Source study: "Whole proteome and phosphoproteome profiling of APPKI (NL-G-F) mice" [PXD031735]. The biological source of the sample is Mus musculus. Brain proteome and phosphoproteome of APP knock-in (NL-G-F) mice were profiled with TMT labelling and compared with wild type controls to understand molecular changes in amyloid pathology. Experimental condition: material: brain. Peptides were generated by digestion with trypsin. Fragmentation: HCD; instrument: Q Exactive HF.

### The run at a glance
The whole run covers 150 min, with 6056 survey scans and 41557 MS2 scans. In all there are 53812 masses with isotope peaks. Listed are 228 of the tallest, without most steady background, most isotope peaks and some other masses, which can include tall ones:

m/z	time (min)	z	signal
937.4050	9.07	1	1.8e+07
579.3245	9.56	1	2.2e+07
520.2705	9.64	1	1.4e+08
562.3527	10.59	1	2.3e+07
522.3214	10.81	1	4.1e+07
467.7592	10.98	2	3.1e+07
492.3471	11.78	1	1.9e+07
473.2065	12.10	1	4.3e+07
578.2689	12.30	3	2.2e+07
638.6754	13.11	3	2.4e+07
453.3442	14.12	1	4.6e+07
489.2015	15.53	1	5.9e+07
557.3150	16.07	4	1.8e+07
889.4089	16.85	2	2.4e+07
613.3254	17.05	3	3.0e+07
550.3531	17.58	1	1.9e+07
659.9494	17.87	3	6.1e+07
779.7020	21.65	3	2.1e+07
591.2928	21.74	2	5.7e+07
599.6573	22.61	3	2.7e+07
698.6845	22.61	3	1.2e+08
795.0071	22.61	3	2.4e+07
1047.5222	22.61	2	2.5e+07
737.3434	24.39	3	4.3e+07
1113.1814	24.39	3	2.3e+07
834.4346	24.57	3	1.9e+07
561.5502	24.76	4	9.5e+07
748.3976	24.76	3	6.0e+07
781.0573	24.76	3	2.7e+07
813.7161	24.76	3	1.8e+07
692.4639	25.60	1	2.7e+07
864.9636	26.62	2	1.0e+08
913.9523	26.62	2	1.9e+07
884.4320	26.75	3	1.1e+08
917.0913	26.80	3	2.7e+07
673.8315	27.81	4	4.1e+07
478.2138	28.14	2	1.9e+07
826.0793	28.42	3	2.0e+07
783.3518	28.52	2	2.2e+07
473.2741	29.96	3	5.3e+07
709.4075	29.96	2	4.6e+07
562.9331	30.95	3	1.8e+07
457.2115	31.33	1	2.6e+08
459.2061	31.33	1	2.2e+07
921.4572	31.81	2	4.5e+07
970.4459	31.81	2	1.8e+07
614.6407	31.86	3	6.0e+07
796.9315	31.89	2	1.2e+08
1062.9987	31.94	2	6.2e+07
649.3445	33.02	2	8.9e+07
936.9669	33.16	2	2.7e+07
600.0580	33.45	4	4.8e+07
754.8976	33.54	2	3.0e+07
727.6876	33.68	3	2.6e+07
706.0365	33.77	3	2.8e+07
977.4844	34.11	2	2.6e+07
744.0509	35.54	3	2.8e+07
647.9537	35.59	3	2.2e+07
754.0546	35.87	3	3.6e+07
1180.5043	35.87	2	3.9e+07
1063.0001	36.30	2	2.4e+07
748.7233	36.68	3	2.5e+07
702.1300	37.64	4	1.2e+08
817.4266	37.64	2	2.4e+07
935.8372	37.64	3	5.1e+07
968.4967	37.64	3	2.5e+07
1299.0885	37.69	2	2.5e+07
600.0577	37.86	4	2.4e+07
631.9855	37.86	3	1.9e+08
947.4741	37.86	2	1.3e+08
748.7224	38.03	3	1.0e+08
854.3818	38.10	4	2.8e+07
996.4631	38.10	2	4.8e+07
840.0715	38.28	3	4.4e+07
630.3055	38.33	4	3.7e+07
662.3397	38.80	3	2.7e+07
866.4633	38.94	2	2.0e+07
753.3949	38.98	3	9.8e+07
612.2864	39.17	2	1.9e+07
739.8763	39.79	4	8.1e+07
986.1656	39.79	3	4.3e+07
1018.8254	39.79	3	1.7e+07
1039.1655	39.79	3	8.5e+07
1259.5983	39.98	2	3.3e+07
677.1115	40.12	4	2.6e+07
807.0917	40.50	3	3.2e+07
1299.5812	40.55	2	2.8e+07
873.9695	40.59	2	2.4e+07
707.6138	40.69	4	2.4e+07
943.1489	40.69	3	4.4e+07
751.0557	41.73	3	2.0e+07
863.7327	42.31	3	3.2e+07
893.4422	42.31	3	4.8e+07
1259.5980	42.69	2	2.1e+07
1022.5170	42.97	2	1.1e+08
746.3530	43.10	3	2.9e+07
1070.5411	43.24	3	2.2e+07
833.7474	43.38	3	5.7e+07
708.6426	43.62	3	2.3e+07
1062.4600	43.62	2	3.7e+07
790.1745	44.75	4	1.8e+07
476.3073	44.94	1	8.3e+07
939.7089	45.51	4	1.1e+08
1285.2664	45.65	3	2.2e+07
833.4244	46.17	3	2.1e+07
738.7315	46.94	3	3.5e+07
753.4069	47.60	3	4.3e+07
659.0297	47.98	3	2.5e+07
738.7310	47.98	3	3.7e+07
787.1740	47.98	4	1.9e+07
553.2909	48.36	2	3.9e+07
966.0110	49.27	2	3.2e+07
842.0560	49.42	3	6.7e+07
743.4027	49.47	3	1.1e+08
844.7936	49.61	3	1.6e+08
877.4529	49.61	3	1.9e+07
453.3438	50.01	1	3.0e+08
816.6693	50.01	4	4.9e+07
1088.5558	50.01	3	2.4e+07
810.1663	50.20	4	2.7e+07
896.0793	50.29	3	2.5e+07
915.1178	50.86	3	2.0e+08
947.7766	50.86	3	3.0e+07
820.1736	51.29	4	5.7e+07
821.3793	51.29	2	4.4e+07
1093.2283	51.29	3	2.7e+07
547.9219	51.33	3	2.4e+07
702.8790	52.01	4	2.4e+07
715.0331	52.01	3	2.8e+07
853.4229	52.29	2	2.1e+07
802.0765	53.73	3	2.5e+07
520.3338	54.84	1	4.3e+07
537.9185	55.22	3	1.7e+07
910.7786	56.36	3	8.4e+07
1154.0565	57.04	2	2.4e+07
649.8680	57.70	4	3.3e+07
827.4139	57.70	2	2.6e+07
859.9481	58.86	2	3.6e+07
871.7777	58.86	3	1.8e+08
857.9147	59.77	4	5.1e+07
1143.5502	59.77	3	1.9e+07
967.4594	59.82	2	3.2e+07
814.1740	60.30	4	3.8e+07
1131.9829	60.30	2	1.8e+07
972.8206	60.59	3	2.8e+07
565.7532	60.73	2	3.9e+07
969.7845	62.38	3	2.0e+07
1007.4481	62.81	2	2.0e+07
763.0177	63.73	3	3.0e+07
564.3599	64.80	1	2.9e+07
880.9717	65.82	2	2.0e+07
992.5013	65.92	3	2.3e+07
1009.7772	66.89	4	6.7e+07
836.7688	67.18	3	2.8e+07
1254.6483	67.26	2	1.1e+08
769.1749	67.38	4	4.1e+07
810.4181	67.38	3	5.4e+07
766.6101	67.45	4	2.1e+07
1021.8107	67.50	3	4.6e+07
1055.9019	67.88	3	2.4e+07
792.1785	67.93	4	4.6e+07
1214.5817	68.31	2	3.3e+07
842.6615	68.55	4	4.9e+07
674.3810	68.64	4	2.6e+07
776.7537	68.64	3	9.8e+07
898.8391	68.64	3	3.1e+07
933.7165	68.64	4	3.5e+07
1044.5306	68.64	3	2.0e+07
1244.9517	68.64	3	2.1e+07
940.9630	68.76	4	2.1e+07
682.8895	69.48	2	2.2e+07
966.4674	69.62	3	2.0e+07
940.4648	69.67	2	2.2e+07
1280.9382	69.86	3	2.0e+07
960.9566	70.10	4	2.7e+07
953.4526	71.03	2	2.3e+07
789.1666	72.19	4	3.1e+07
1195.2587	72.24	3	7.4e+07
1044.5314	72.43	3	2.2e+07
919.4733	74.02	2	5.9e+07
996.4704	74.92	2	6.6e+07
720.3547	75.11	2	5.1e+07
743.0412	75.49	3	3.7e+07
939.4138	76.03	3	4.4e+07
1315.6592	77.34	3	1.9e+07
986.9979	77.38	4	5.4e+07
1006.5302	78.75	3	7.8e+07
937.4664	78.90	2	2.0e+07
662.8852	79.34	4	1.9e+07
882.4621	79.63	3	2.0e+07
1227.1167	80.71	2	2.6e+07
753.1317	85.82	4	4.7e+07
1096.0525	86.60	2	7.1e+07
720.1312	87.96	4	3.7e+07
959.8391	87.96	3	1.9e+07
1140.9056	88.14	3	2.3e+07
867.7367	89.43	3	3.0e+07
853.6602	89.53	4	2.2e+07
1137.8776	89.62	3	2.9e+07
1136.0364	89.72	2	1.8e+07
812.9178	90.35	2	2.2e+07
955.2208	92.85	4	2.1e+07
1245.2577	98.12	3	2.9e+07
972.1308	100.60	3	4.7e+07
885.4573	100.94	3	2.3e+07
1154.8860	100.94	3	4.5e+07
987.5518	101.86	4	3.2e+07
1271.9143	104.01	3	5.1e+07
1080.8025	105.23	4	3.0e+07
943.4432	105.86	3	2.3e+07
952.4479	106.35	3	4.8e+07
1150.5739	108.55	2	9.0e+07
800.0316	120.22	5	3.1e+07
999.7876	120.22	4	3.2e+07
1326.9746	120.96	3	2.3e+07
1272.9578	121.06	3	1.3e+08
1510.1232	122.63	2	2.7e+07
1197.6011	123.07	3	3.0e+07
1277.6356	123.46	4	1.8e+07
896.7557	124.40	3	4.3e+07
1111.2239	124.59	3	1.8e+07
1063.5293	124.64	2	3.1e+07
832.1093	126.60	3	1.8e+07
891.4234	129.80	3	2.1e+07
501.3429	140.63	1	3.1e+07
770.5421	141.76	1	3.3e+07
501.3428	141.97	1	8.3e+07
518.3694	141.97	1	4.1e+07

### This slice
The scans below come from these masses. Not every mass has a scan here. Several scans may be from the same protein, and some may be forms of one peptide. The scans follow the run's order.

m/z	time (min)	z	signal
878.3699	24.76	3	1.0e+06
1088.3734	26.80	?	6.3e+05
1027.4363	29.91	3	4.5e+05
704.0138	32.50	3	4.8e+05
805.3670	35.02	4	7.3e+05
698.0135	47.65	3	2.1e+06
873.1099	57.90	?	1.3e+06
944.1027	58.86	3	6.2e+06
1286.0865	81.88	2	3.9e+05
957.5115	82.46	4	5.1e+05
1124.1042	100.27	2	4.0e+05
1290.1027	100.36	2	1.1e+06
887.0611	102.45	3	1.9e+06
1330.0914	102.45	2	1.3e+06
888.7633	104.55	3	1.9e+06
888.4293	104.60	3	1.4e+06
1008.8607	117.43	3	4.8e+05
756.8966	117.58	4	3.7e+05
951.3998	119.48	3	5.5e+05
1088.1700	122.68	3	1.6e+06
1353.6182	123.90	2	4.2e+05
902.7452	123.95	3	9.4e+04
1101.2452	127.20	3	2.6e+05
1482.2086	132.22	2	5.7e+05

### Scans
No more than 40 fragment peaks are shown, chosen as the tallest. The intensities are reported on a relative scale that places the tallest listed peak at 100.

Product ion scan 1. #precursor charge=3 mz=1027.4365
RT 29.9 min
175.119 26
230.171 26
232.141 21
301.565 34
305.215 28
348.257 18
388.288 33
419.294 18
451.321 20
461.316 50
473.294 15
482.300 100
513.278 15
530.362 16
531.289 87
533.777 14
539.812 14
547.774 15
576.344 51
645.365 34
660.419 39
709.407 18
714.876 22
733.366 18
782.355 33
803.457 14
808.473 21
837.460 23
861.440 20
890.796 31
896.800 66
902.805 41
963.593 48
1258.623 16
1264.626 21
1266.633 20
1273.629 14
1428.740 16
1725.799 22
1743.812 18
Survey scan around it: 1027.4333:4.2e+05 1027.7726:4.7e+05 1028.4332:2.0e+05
Peptide: (+304.21)-RDS(+79.97)SES(+79.97)QLAS(+79.97)T(+79.97)ESDK(+304.21)PTTGR
Estimated probability: 0.15
Runners-up: (+304.21)-RDS(+79.97)SES(+79.97)QLAS(+79.97)TES(+79.97)DK(+304.21)PTTGR 0.15; (+304.21)-RDS(+79.97)SESQLAS(+79.97)T(+79.97)ES(+79.97)DK(+304.21)PTTGR 0.10; (+304.21)-RDS(+79.97)SES(+79.97)QLAST(+79.97)ES(+79.97)DK(+304.21)PTTGR 0.10
Annotated peaks for the leading candidate:
| m/z | ion |
|---|---|
| 175.119 | y1 |
| 232.141 | y2 |
| 531.289 | y5 |
| 963.593 | y6 |
| 482.300 | y6 2+ |
| 539.812 | y7 2+ |
| 461.316 | b1 |
| 576.344 | b2 |
| 513.278 | y5-H2O |
| 473.294 | y6-H2O 2+ |
| 645.365 | b3-H3PO4 |
| 861.440 | b5-H3PO4 |
| 530.362 | int. K(+304.21)P |
| 305.215 | whole tag |

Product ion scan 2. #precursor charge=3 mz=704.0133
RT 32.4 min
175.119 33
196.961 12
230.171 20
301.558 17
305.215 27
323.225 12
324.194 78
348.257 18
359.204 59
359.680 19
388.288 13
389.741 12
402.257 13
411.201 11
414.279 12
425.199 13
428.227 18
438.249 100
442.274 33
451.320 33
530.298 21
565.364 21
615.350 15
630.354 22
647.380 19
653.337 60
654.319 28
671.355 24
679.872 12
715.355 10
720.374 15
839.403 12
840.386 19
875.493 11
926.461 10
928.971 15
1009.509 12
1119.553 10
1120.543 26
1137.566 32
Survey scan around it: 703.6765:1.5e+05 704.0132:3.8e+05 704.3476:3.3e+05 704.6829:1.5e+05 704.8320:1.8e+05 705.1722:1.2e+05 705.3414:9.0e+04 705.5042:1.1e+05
Peptide: (+304.21)-HMQM(+15.99)S(+79.97)SQEALNK(+304.21) with an M+2 precursor
Estimated probability: 0.15
Runners-up: (+304.21)-HM(+15.99)QMS(+79.97)SQEALNK(+304.21) with an M+2 precursor 0.10; (+304.21)-HM(+15.99)QMSS(+79.97)QEALNK(+304.21) with an M+2 precursor 0.05
Annotated peaks for the leading candidate:
| m/z | ion |
|---|---|
| 451.320 | y1 |
| 565.364 | y2 |
| 442.274 | b1 |
| 414.279 | a1 |
| 305.215 | whole tag |

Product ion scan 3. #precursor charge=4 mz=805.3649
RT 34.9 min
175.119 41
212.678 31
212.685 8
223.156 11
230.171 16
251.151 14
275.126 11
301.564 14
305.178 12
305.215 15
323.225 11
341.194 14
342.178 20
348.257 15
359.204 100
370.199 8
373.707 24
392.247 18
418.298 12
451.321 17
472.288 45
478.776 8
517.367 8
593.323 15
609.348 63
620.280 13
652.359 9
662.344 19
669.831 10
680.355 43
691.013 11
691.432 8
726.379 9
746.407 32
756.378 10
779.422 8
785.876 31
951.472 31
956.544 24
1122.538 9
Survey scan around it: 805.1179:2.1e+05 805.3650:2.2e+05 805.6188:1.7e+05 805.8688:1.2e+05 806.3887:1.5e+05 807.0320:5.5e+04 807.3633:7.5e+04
Peptide: (+304.21)-SGSGSVGN(+0.98)GS(+79.97)S(+79.97)RYSPSQNSPIHHIPSR with an M+1 precursor
Estimated probability: 0.50
Runners-up: (+304.21)-SGSGSVGNGSSRYS(+79.97)PSQNS(+79.97)PIHHIPSR with an M+2 precursor 0.20; (+304.21)-SGSGSVGNGS(+79.97)SRYSPSQNS(+79.97)PIHHIPSR with an M+2 precursor 0.05
Annotated peaks for the leading candidate:
| m/z | ion |
|---|---|
| 175.119 | y1 |
| 359.204 | y3 |
| 472.288 | y4 |
| 609.348 | y5 |
| 305.178 | y5 2+ |
| 746.407 | y6 |
| 373.707 | y6 2+ |
| 956.544 | y8 |
| 478.776 | y8 2+ |
| 392.247 | b1 |
| 593.323 | b4 |
| 680.355 | b5 |
| 779.422 | b6 |
| 951.472 | b8 |
| 341.194 | y3-H2O |
| 342.178 | y3-NH3 |
| 726.379 | y13-H2O 2+ |
| 662.344 | b5-H2O |
| 652.359 | a5 |
| 223.156 | int. IH-CO |
| 251.151 | int. IH |
| 275.126 | int. HH |
| 305.215 | whole tag |

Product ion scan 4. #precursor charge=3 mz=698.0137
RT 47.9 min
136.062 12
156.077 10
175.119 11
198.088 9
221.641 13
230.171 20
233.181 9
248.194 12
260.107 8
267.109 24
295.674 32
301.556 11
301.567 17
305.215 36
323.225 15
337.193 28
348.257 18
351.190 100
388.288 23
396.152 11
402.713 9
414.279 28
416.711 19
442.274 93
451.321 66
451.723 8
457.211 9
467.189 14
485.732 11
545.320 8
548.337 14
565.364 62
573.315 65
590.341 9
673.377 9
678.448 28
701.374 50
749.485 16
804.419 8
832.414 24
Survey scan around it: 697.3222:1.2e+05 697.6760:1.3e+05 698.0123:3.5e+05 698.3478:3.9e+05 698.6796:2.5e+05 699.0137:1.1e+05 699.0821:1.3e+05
Peptide: (+304.21)-HMQMSS(+79.97)QEALNK(+304.21)
Estimated probability: 0.50
Runners-up: (+304.21)-HMQMS(+79.97)SQEALNK(+304.21) 0.45
Annotated peaks for the leading candidate:
| m/z | ion |
|---|---|
| 451.321 | y1 |
| 565.364 | y2 |
| 678.448 | y3 |
| 749.485 | y4 |
| 442.274 | b1 |
| 221.641 | b1 2+ |
| 573.315 | b2 |
| 701.374 | b3 |
| 351.190 | b3 2+ |
| 832.414 | b4 |
| 416.711 | b4 2+ |
| 548.337 | y2-NH3 |
| 414.279 | a1 |
| 545.320 | a2 |
| 673.377 | a3 |
| 804.419 | a4 |
| 260.107 | int. MQ |
| 305.215 | whole tag |

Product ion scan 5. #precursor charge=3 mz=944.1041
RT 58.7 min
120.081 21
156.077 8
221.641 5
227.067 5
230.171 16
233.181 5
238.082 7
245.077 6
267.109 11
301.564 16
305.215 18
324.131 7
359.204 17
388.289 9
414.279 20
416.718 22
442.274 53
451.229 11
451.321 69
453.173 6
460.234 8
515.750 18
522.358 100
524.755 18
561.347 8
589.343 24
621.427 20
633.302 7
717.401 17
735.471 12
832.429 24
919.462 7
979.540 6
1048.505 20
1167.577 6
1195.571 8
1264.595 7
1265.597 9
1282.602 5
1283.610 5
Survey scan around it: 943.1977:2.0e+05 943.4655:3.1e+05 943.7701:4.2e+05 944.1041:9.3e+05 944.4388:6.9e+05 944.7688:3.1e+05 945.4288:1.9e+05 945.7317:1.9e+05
Peptide: (+304.21)-HFQDSEFSSS(+79.97)QGEDENVAK(+304.21) with an M+1 precursor
Estimated probability: 0.60
Runners-up: (+304.21)-HFQDSEFSS(+79.97)SQGEDENVAK(+304.21) with an M+1 precursor 0.35
Annotated peaks for the leading candidate:
| m/z | ion |
|---|---|
| 451.321 | y1 |
| 522.358 | y2 |
| 621.427 | y3 |
| 735.471 | y4 |
| 979.540 | y6 |
| 442.274 | b1 |
| 221.641 | b1 2+ |
| 589.343 | b2 |
| 717.401 | b3 |
| 359.204 | b3 2+ |
| 832.429 | b4 |
| 416.718 | b4 2+ |
| 919.462 | b5 |
| 460.234 | b5 2+ |
| 1048.505 | b6 |
| 524.755 | b6 2+ |
| 1195.571 | b7 |
| 1282.602 | b8 |
| 451.229 | b5-H2O 2+ |
| 515.750 | b6-H2O 2+ |
| 1264.595 | b8-H2O |
| 414.279 | a1 |
| 561.347 | a2 |
| 1167.577 | a7 |
| 227.067 | int. ED-H2O |
| 245.077 | int. ED |
| 120.081 | imm(F) |
| 305.215 | whole tag |
| 1265.597 | b8-H2O isotope |
| 1283.610 | b8 isotope |

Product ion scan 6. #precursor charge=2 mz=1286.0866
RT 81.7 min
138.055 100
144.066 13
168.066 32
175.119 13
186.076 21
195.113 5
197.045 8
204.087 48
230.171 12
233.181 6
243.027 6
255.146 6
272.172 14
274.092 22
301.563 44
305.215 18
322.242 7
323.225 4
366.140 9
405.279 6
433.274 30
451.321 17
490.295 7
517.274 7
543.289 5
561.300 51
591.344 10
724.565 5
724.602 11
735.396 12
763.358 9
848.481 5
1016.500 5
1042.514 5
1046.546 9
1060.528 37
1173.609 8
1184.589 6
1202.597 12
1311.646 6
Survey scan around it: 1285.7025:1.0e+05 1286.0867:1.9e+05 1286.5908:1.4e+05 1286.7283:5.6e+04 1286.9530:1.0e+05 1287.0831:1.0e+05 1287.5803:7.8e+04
Peptide: (+304.21)-QGTGSLS(+79.97)ESS(+79.97)IPSISDTSTPR
Estimated probability: 0.50
Runners-up: (+304.21)-QGTGSLS(+79.97)ES(+79.97)SIPSISDTSTPR 0.25; (+304.21)-QGTGSLSES(+79.97)S(+79.97)IPSISDTSTPR 0.20
Annotated peaks for the leading candidate:
| m/z | ion |
|---|---|
| 175.119 | y1 |
| 272.172 | y2 |
| 561.300 | y5 |
| 763.358 | y7 |
| 1060.528 | y10 |
| 1173.609 | y11 |
| 433.274 | b1 |
| 490.295 | b2 |
| 591.344 | b3 |
| 735.396 | b5 |
| 848.481 | b6 |
| 255.146 | y2-NH3 |
| 543.289 | y5-H2O |
| 1042.514 | y10-H2O |
| 1046.546 | b8-H3PO4 |
| 405.279 | a1 |
| 305.215 | whole tag |

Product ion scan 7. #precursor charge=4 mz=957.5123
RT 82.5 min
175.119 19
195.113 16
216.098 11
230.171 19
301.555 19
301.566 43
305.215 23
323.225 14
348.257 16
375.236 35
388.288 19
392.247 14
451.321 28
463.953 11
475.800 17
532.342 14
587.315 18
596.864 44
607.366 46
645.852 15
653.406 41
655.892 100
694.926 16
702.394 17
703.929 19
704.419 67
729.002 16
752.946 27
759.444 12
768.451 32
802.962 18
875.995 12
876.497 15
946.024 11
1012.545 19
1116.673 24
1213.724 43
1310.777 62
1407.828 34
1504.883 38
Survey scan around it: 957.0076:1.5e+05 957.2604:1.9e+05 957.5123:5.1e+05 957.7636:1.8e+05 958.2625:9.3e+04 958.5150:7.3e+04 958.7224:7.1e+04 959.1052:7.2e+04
Peptide: (+304.21)-SK(+304.21)GS(+79.97)LEITESQSADAEPPPPPK(+304.21)PDLSR with an M+1 precursor
Estimated probability: 0.75
Runners-up: (+304.21)-S(+79.97)K(+304.21)GSLEITESQSADAEPPPPPK(+304.21)PDLSR with an M+1 precursor 0.25
Annotated peaks for the leading candidate:
| m/z | ion |
|---|---|
| 175.119 | y1 |
| 375.236 | y3 |
| 587.315 | y5 |
| 1116.673 | y7 |
| 1213.724 | y8 |
| 607.366 | y8 2+ |
| 1310.777 | y9 |
| 655.892 | y9 2+ |
| 1407.828 | y10 |
| 704.419 | y10 2+ |
| 1504.883 | y11 |
| 752.946 | y11 2+ |
| 946.024 | y15 2+ |
| 392.247 | b1 |
| 645.852 | b6 2+ |
| 702.394 | b7 2+ |
| 475.800 | b4-H3PO4 2+ |
| 532.342 | b5-H3PO4 2+ |
| 596.864 | b6-H3PO4 2+ |
| 653.406 | b7-H3PO4 2+ |
| 703.929 | b8-H3PO4 2+ |
| 768.451 | b9-H3PO4 2+ |
| 875.995 | b11-H3PO4 2+ |
| 1012.545 | b14-H3PO4 2+ |
| 195.113 | int. PP |
| 216.098 | int. SQ |
| 305.215 | whole tag |
| 876.497 | b11-H3PO4 2+ isotope |

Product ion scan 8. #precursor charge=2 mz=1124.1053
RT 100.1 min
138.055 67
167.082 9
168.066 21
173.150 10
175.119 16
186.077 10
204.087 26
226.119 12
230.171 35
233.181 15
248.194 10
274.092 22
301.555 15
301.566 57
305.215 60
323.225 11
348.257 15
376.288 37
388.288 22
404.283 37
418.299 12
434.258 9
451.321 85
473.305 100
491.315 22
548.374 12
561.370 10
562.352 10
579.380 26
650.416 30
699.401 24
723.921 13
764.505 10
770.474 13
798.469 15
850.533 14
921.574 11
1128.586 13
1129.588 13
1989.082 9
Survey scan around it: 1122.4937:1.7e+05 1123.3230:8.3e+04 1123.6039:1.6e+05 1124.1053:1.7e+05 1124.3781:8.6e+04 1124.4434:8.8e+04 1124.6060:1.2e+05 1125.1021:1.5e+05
Peptide: (+304.21)-VS(+79.97)PEVGSADVASIAQK(+304.21) with an M+1 precursor
Estimated probability: 0.98
Annotated peaks:
| m/z | ion |
|---|---|
| 451.321 | y1 |
| 579.380 | y2 |
| 650.416 | y3 |
| 850.533 | y5 |
| 921.574 | y6 |
| 404.283 | b1 |
| 561.370 | y2-H2O |
| 562.352 | y2-NH3 |
| 473.305 | b2-H3PO4 |
| 699.401 | b4-H3PO4 |
| 798.469 | b5-H3PO4 |
| 1128.586 | b9-H3PO4 |
| 376.288 | a1 |
| 305.215 | whole tag |
| 1129.588 | b9-H3PO4 isotope |

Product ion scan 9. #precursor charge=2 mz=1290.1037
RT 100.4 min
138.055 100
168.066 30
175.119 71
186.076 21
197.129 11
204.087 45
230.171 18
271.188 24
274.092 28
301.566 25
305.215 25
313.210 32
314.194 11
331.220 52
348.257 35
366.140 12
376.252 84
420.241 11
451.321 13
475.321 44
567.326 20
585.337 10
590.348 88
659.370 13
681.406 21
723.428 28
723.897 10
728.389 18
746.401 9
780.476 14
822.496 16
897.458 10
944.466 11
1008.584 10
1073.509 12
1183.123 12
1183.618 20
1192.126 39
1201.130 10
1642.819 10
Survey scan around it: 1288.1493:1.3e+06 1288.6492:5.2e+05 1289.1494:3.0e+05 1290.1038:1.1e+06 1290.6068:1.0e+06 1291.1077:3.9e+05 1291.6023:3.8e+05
Peptide: (+304.21)-AVDS(+79.97)SS(+79.97)EEIEVEVPVVDRR
Estimated probability: 0.45
Runners-up: (+304.21)-AVDSS(+79.97)S(+79.97)EEIEVEVPVVDRR 0.40; (+304.21)-AVDS(+79.97)S(+79.97)SEEIEVEVPVVDRR 0.05
Annotated peaks for the leading candidate:
| m/z | ion |
|---|---|
| 175.119 | y1 |
| 331.220 | y2 |
| 376.252 | b1 |
| 475.321 | b2 |
| 590.348 | b3 |
| 313.210 | y2-H2O |
| 314.194 | y2-NH3 |
| 723.428 | y6-H2O |
| 822.496 | y7-H2O |
| 659.370 | b4-H3PO4 |
| 746.401 | b5-H3PO4 |
| 348.257 | a1 |
| 197.129 | int. VP |
| 567.326 | int. PVVDR |
| 305.215 | whole tag |

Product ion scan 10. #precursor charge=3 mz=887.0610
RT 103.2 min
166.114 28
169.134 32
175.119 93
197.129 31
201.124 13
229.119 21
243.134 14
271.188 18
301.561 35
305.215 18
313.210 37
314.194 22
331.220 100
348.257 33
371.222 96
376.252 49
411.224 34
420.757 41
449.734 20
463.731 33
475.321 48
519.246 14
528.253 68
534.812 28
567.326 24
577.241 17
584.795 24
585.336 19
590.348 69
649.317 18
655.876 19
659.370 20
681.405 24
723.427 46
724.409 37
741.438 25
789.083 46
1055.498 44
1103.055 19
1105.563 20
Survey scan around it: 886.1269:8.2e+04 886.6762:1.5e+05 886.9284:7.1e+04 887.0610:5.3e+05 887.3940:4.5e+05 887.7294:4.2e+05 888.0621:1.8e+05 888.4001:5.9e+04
Peptide: (+304.21)-AVDS(+79.97)S(+79.97)S(+79.97)EEIEVEVPVVDRR
Estimated probability: 0.98
Annotated peaks:
| m/z | ion |
|---|---|
| 175.119 | y1 |
| 331.220 | y2 |
| 166.114 | y2 2+ |
| 741.438 | y6 |
| 371.222 | y6 2+ |
| 420.757 | y7 2+ |
| 534.812 | y9 2+ |
| 655.876 | y11 2+ |
| 376.252 | b1 |
| 475.321 | b2 |
| 590.348 | b3 |
| 313.210 | y2-H2O |
| 314.194 | y2-NH3 |
| 723.427 | y6-H2O |
| 724.409 | y6-NH3 |
| 659.370 | b4-H3PO4 |
| 348.257 | a1 |
| 169.134 | int. VP-CO |
| 197.129 | int. VP |
| 201.124 | int. EV-CO |
| 229.119 | int. EV |
| 243.134 | int. EI |
| 411.224 | int. PVVD |
| 567.326 | int. PVVDR |
| 305.215 | whole tag |

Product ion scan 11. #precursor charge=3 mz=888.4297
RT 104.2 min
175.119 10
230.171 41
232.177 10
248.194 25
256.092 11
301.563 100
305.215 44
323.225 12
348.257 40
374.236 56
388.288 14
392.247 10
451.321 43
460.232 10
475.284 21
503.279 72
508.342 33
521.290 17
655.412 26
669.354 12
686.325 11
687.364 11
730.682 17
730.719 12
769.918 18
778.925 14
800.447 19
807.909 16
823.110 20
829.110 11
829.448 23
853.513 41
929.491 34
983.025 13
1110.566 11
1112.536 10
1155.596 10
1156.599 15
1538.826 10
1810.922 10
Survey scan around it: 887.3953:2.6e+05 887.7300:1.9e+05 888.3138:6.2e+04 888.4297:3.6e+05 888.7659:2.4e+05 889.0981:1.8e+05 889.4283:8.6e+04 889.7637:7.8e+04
Peptide: (+304.21)-SEPS(+79.97)LEPESFRS(+79.97)PTFGK(+304.21)
Estimated probability: 0.80
Runners-up: (+304.21)-S(+79.97)EPSLEPESFRS(+79.97)PTFGK(+304.21) 0.10; (+304.21)-SEPS(+79.97)LEPES(+79.97)FRSPTFGK(+304.21) 0.10
Annotated peaks for the leading candidate:
| m/z | ion |
|---|---|
| 451.321 | y1 |
| 508.342 | y2 |
| 655.412 | y3 |
| 853.513 | y5 |
| 392.247 | b1 |
| 521.290 | b2 |
| 1538.826 | y11-H3PO4 |
| 769.918 | y11-H3PO4 2+ |
| 503.279 | b2-H2O |
| 687.364 | b4-H3PO4 |
| 800.447 | b5-H3PO4 |
| 929.491 | b6-H3PO4 |
| 1155.596 | b8-H3PO4 |
| 305.215 | whole tag |

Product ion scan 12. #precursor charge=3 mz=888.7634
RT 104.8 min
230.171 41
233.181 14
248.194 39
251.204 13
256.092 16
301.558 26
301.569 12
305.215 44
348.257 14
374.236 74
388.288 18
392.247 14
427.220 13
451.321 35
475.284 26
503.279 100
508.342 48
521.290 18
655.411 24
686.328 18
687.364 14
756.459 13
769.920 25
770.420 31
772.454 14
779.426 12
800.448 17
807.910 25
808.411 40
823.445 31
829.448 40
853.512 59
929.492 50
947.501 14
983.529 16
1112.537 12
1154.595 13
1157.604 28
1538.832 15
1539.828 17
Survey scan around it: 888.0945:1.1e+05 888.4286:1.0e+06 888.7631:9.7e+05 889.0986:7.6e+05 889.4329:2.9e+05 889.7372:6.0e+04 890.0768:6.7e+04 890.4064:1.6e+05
Peptide: (+304.21)-SEPS(+79.97)LEPESFRS(+79.97)PTFGK(+304.21) with an M+1 precursor
Estimated probability: 0.80
Runners-up: (+304.21)-SEPS(+79.97)LEPES(+79.97)FRSPTFGK(+304.21) with an M+1 precursor 0.15
Annotated peaks for the leading candidate:
| m/z | ion |
|---|---|
| 451.321 | y1 |
| 508.342 | y2 |
| 655.411 | y3 |
| 756.459 | y4 |
| 853.512 | y5 |
| 392.247 | b1 |
| 521.290 | b2 |
| 1538.832 | y11-H3PO4 |
| 769.920 | y11-H3PO4 2+ |
| 503.279 | b2-H2O |
| 687.364 | b4-H3PO4 |
| 800.448 | b5-H3PO4 |
| 929.492 | b6-H3PO4 |
| 305.215 | whole tag |
| 770.420 | y11-H3PO4 2+ isotope |
| 1539.828 | y11-H3PO4 isotope |

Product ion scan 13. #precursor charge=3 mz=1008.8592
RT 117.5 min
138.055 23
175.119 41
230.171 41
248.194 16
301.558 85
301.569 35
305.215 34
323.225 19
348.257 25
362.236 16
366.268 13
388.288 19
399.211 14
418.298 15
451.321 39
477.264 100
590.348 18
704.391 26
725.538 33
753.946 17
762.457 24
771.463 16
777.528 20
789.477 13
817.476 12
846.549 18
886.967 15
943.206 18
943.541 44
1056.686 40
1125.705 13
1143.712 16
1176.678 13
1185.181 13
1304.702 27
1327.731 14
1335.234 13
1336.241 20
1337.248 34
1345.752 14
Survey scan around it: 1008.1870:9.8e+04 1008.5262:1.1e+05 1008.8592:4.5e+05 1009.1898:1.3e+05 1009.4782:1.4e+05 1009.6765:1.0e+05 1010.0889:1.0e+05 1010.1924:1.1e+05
Peptide: (+304.21)-GDIGGLTS(+79.97)ALDNQRSPLS(+79.97)LGK(+304.21)R with an M+1 precursor
Estimated probability: 0.40
Runners-up: (+304.21)-GDIGGLT(+79.97)SALDNQRSPLS(+79.97)LGK(+304.21)R with an M+1 precursor 0.30; (+304.21)-GDIGGLTSALDNQRS(+79.97)PLS(+79.97)LGK(+304.21)R with an M+1 precursor 0.20
Annotated peaks for the leading candidate:
| m/z | ion |
|---|---|
| 175.119 | y1 |
| 777.528 | y4 |
| 362.236 | b1 |
| 477.264 | b2 |
| 590.348 | b3 |
| 704.391 | b5 |
| 817.476 | b6 |
| 846.549 | y5-H3PO4 |
| 1056.686 | y7-H3PO4 |
| 1143.712 | y8-H3PO4 |
| 771.463 | y11-H3PO4 2+ |
| 789.477 | a6 |
| 399.211 | int. NQR |
| 305.215 | whole tag |

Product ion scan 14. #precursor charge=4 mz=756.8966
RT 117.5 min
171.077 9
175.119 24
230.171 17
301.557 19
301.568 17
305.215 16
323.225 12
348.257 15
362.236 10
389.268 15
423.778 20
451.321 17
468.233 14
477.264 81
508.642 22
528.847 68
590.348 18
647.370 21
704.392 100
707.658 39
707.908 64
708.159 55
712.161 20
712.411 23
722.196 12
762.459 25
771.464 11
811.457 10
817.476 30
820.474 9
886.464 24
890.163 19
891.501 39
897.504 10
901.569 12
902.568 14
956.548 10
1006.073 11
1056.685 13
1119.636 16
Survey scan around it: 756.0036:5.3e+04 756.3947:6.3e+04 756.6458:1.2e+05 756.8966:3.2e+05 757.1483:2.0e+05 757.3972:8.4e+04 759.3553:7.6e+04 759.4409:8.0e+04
Peptide: (+304.21)-GDIGGLTSALDNQRS(+79.97)PLS(+79.97)LGK(+304.21)R with an M+1 precursor
Estimated probability: 0.65
Runners-up: (+304.21)-GDIGGLTS(+79.97)ALDNQRSPLS(+79.97)LGK(+304.21)R with an M+1 precursor 0.20; (+304.21)-GDIGGLT(+79.97)SALDNQRSPLS(+79.97)LGK(+304.21)R with an M+1 precursor 0.15
Annotated peaks for the leading candidate:
| m/z | ion |
|---|---|
| 175.119 | y1 |
| 389.268 | y4 2+ |
| 362.236 | b1 |
| 477.264 | b2 |
| 590.348 | b3 |
| 647.370 | b4 |
| 704.392 | b5 |
| 817.476 | b6 |
| 423.778 | y5-H3PO4 2+ |
| 1056.685 | y7-H3PO4 |
| 528.847 | y7-H3PO4 2+ |
| 886.464 | b15-H3PO4 2+ |
| 305.215 | whole tag |

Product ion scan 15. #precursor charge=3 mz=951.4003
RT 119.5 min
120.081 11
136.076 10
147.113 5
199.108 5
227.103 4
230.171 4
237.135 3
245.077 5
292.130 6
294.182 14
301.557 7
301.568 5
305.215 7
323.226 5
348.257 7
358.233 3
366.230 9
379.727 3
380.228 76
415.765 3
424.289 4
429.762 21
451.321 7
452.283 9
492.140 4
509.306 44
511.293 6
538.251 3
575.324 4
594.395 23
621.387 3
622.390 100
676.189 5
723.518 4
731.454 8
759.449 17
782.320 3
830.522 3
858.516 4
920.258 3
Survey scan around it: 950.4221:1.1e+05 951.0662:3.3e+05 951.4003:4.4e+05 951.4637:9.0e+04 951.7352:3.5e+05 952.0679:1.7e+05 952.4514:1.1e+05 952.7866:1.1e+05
Peptide: none found

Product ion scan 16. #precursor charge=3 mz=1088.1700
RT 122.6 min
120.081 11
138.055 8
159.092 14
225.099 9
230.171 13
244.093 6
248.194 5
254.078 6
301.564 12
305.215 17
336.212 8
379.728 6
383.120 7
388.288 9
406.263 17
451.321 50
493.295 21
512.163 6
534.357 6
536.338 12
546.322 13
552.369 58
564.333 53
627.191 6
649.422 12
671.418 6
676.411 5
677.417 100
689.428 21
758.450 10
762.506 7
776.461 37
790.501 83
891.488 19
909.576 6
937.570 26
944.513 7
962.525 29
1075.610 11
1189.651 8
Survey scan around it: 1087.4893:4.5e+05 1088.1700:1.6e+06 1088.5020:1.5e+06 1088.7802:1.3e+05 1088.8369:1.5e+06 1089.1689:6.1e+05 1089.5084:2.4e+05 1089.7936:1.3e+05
Peptide: (+304.21)-TSALLFS(+79.97)S(+79.97)DEEDQWNIADSHTK(+304.21)
Estimated probability: 0.99
Annotated peaks:
| m/z | ion |
|---|---|
| 451.321 | y1 |
| 552.369 | y2 |
| 689.428 | y3 |
| 776.461 | y4 |
| 891.488 | y5 |
| 962.525 | y6 |
| 1075.610 | y7 |
| 1189.651 | y8 |
| 406.263 | b1 |
| 493.295 | b2 |
| 564.333 | b3 |
| 677.417 | b4 |
| 790.501 | b5 |
| 937.570 | b6 |
| 534.357 | y2-H2O |
| 671.418 | y3-H2O |
| 336.212 | y3-H2O 2+ |
| 758.450 | y4-H2O |
| 379.728 | y4-H2O 2+ |
| 944.513 | y6-H2O |
| 546.322 | b3-H2O |
| 536.338 | a3 |
| 649.422 | a4 |
| 762.506 | a5 |
| 909.576 | a6 |
| 225.099 | int. SH |
| 244.093 | int. DQ |
| 120.081 | imm(F) |
| 159.092 | imm(W) |
| 305.215 | whole tag |

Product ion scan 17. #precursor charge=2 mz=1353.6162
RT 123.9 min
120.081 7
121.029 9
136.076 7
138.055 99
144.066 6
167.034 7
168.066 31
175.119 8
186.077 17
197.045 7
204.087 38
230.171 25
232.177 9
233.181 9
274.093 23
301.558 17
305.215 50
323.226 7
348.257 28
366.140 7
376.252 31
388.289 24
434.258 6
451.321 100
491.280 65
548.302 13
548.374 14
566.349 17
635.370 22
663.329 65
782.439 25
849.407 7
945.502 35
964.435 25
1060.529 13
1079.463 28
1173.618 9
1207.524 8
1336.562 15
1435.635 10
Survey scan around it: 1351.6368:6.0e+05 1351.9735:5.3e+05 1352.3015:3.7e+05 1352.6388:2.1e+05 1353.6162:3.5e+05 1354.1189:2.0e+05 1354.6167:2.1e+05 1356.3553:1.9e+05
Peptide: (+304.21)-ADGDWDDQEVLDYFS(+79.97)DK(+304.21)
Estimated probability: 0.99
Annotated peaks:
| m/z | ion |
|---|---|
| 451.321 | y1 |
| 566.349 | y2 |
| 376.252 | b1 |
| 491.280 | b2 |
| 548.302 | b3 |
| 663.329 | b4 |
| 849.407 | b5 |
| 964.435 | b6 |
| 1079.463 | b7 |
| 1207.524 | b8 |
| 1336.562 | b9 |
| 1435.635 | b10 |
| 635.370 | y3-H3PO4 |
| 782.439 | y4-H3PO4 |
| 945.502 | y5-H3PO4 |
| 1060.529 | y6-H3PO4 |
| 1173.618 | y7-H3PO4 |
| 348.257 | a1 |
| 120.081 | imm(F) |
| 136.076 | imm(Y) |
| 305.215 | whole tag |

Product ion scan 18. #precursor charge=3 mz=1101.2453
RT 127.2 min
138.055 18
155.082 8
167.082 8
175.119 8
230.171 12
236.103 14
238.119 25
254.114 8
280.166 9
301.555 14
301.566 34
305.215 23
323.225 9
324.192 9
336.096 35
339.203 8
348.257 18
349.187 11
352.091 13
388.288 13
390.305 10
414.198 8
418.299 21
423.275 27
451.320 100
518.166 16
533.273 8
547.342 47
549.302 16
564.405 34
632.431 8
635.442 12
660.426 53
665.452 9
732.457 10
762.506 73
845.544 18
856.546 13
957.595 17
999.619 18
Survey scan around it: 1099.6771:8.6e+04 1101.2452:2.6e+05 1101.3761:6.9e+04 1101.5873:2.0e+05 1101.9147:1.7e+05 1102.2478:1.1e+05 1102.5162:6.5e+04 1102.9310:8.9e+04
Peptide: (+304.21)-IEIPVTPTSQSVPSS(+79.97)PSIPGT(+79.97)PTLK(+304.21)
Estimated probability: 0.30
Runners-up: (+304.21)-IEIPVTPTS(+79.97)QSVPSSPSIPGT(+79.97)PTLK(+304.21) 0.15; (+304.21)-IEIPVTPT(+79.97)SQSVPSSPSIPGT(+79.97)PTLK(+304.21) 0.10; (+304.21)-IEIPVTPTSQSVPS(+79.97)SPSIPGT(+79.97)PTLK(+304.21) 0.10
Annotated peaks for the leading candidate:
| m/z | ion |
|---|---|
| 451.320 | y1 |
| 564.405 | y2 |
| 665.452 | y3 |
| 762.506 | y4 |
| 549.302 | y7 2+ |
| 418.299 | b1 |
| 547.342 | b2 |
| 660.426 | b3 |
| 856.546 | b5 |
| 957.595 | b6 |
| 845.544 | y5-H3PO4 |
| 423.275 | y5-H3PO4 2+ |
| 999.619 | y7-H3PO4 |
| 390.305 | a1 |
| 632.431 | a3 |
| 155.082 | int. PG |
| 336.096 | int. PGT(+79.97) |
| 352.091 | int. PSS(+79.97) |
| 414.198 | int. PTSQ |
| 305.215 | whole tag |

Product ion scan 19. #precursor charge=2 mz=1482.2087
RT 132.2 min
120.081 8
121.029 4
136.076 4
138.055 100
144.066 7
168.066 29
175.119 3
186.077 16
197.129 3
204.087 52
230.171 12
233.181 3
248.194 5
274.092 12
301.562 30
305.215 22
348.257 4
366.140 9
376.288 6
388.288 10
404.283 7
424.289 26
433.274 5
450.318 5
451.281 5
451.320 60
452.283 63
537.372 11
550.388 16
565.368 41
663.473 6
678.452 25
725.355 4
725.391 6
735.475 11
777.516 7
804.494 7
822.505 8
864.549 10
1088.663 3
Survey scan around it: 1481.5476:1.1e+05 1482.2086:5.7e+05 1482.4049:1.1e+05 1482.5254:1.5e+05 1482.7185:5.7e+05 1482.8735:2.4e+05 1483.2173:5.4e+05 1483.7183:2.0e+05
Peptide: (+304.21)-FIIGSVS(+79.97)EDNS(+79.97)EDEISNLVK(+304.21)
Estimated probability: 0.60
Runners-up: (+304.21)-FIIGSVS(+79.97)EDNSEDEIS(+79.97)NLVK(+304.21) 0.15; (+304.21)-FIIGS(+79.97)VSEDNS(+79.97)EDEISNLVK(+304.21) 0.10
Annotated peaks for the leading candidate:
| m/z | ion |
|---|---|
| 451.320 | y1 |
| 550.388 | y2 |
| 663.473 | y3 |
| 777.516 | y4 |
| 864.549 | y5 |
| 452.283 | b1 |
| 565.368 | b2 |
| 678.452 | b3 |
| 735.475 | b4 |
| 822.505 | b5 |
| 1088.663 | y7-H2O |
| 804.494 | b5-H2O |
| 424.289 | a1 |
| 537.372 | a2 |
| 120.081 | imm(F) |
| 305.215 | whole tag |

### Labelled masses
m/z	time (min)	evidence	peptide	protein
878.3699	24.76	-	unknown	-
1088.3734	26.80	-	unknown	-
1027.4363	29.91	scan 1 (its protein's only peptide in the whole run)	(+304.21)-RDS(+79.97)SES(+79.97)QLAS(+79.97)T(+79.97)ESDK(+304.21)PTTGR (only a guess)	Ark2n, if the peptide is right (rests on one peptide)
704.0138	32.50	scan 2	(+304.21)-HMQM(+15.99)S(+79.97)SQEALNK(+304.21) with an M+2 precursor (only a guess)	Cacna1e, if the peptide is right
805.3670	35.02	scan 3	(+304.21)-SGSGSVGN(+0.98)GS(+79.97)S(+79.97)RYSPSQNSPIHHIPSR with an M+1 precursor (uncertain)	Bclaf1, if the peptide is right
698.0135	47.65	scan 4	(+304.21)-HMQMSS(+79.97)QEALNK(+304.21) (site uncertain)	Cacna1e
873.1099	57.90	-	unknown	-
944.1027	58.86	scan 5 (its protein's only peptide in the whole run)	(+304.21)-HFQDSEFSSS(+79.97)QGEDENVAK(+304.21) with an M+1 precursor (site uncertain)	Fam169a (rests on one peptide)
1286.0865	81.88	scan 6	(+304.21)-QGTGSLS(+79.97)ESS(+79.97)IPSISDTSTPR (site uncertain)	Cacna1e
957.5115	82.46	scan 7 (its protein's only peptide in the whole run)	(+304.21)-SK(+304.21)GS(+79.97)LEITESQSADAEPPPPPK(+304.21)PDLSR with an M+1 precursor (site uncertain)	Zdhhc5 (rests on one peptide)
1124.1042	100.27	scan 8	(+304.21)-VS(+79.97)PEVGSADVASIAQK(+304.21) with an M+1 precursor	Washc2
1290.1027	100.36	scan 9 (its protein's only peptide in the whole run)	(+304.21)-AVDS(+79.97)SS(+79.97)EEIEVEVPVVDRR (site uncertain)	Fam169a (rests on one peptide)
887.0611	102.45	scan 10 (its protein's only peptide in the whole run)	(+304.21)-AVDS(+79.97)S(+79.97)S(+79.97)EEIEVEVPVVDRR	Fam169a (rests on one peptide)
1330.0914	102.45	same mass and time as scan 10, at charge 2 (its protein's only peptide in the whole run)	(+304.21)-AVDS(+79.97)S(+79.97)S(+79.97)EEIEVEVPVVDRR	Fam169a (rests on one peptide)
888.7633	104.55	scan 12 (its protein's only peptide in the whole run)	(+304.21)-SEPS(+79.97)LEPESFRS(+79.97)PTFGK(+304.21) with an M+1 precursor (site uncertain)	Zdhhc5 (rests on one peptide)
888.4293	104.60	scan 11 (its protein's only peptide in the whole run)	(+304.21)-SEPS(+79.97)LEPESFRS(+79.97)PTFGK(+304.21) (site uncertain)	Zdhhc5 (rests on one peptide)
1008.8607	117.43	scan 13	(+304.21)-GDIGGLTS(+79.97)ALDNQRSPLS(+79.97)LGK(+304.21)R with an M+1 precursor (site uncertain)	Cacna1e
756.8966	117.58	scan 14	(+304.21)-GDIGGLTSALDNQRS(+79.97)PLS(+79.97)LGK(+304.21)R with an M+1 precursor (site uncertain)	Cacna1e
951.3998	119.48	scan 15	unknown	-
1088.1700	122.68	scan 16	(+304.21)-TSALLFS(+79.97)S(+79.97)DEEDQWNIADSHTK(+304.21)	Washc2
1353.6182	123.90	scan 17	(+304.21)-ADGDWDDQEVLDYFS(+79.97)DK(+304.21)	Bclaf1
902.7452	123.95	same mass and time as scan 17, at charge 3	(+304.21)-ADGDWDDQEVLDYFS(+79.97)DK(+304.21)	Bclaf1
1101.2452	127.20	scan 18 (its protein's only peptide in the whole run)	(+304.21)-IEIPVTPTSQSVPSS(+79.97)PSIPGT(+79.97)PTLK(+304.21) (only a guess)	Pcif1, if the peptide is right (rests on one peptide)
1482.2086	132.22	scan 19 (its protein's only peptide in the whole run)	(+304.21)-FIIGSVS(+79.97)EDNS(+79.97)EDEISNLVK(+304.21) (site uncertain)	Acaca (rests on one peptide)

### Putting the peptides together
- Scans 4, 6, 13 and 14: 3 peptides of Voltage-dependent R-type calcium channel subunit alpha-1E (Cacna1e, Q61290). These scans cover residues 789-800, 859-880 and 2093-2113 of its 2272 residues. Scan 2 may belong here too.
- Scans 5, 9 and 10: 2 peptides of Soluble lamin-associated protein of 75 kDa (Fam169a, Q5XG69). These scans cover residues 339-357 and 627-645 of its 665 residues.
- Scans 7, 11 and 12: 2 peptides of Palmitoyltransferase ZDHHC5 (Zdhhc5, Q8VDZ4). These scans cover residues 296-322 and 398-414 of its 715 residues.
- Scans 8 and 16: 2 peptides of WASH complex subunit 2 (Washc2, Q6PGL7). These scans cover residues 607-628 and 746-761 of its 1334 residues.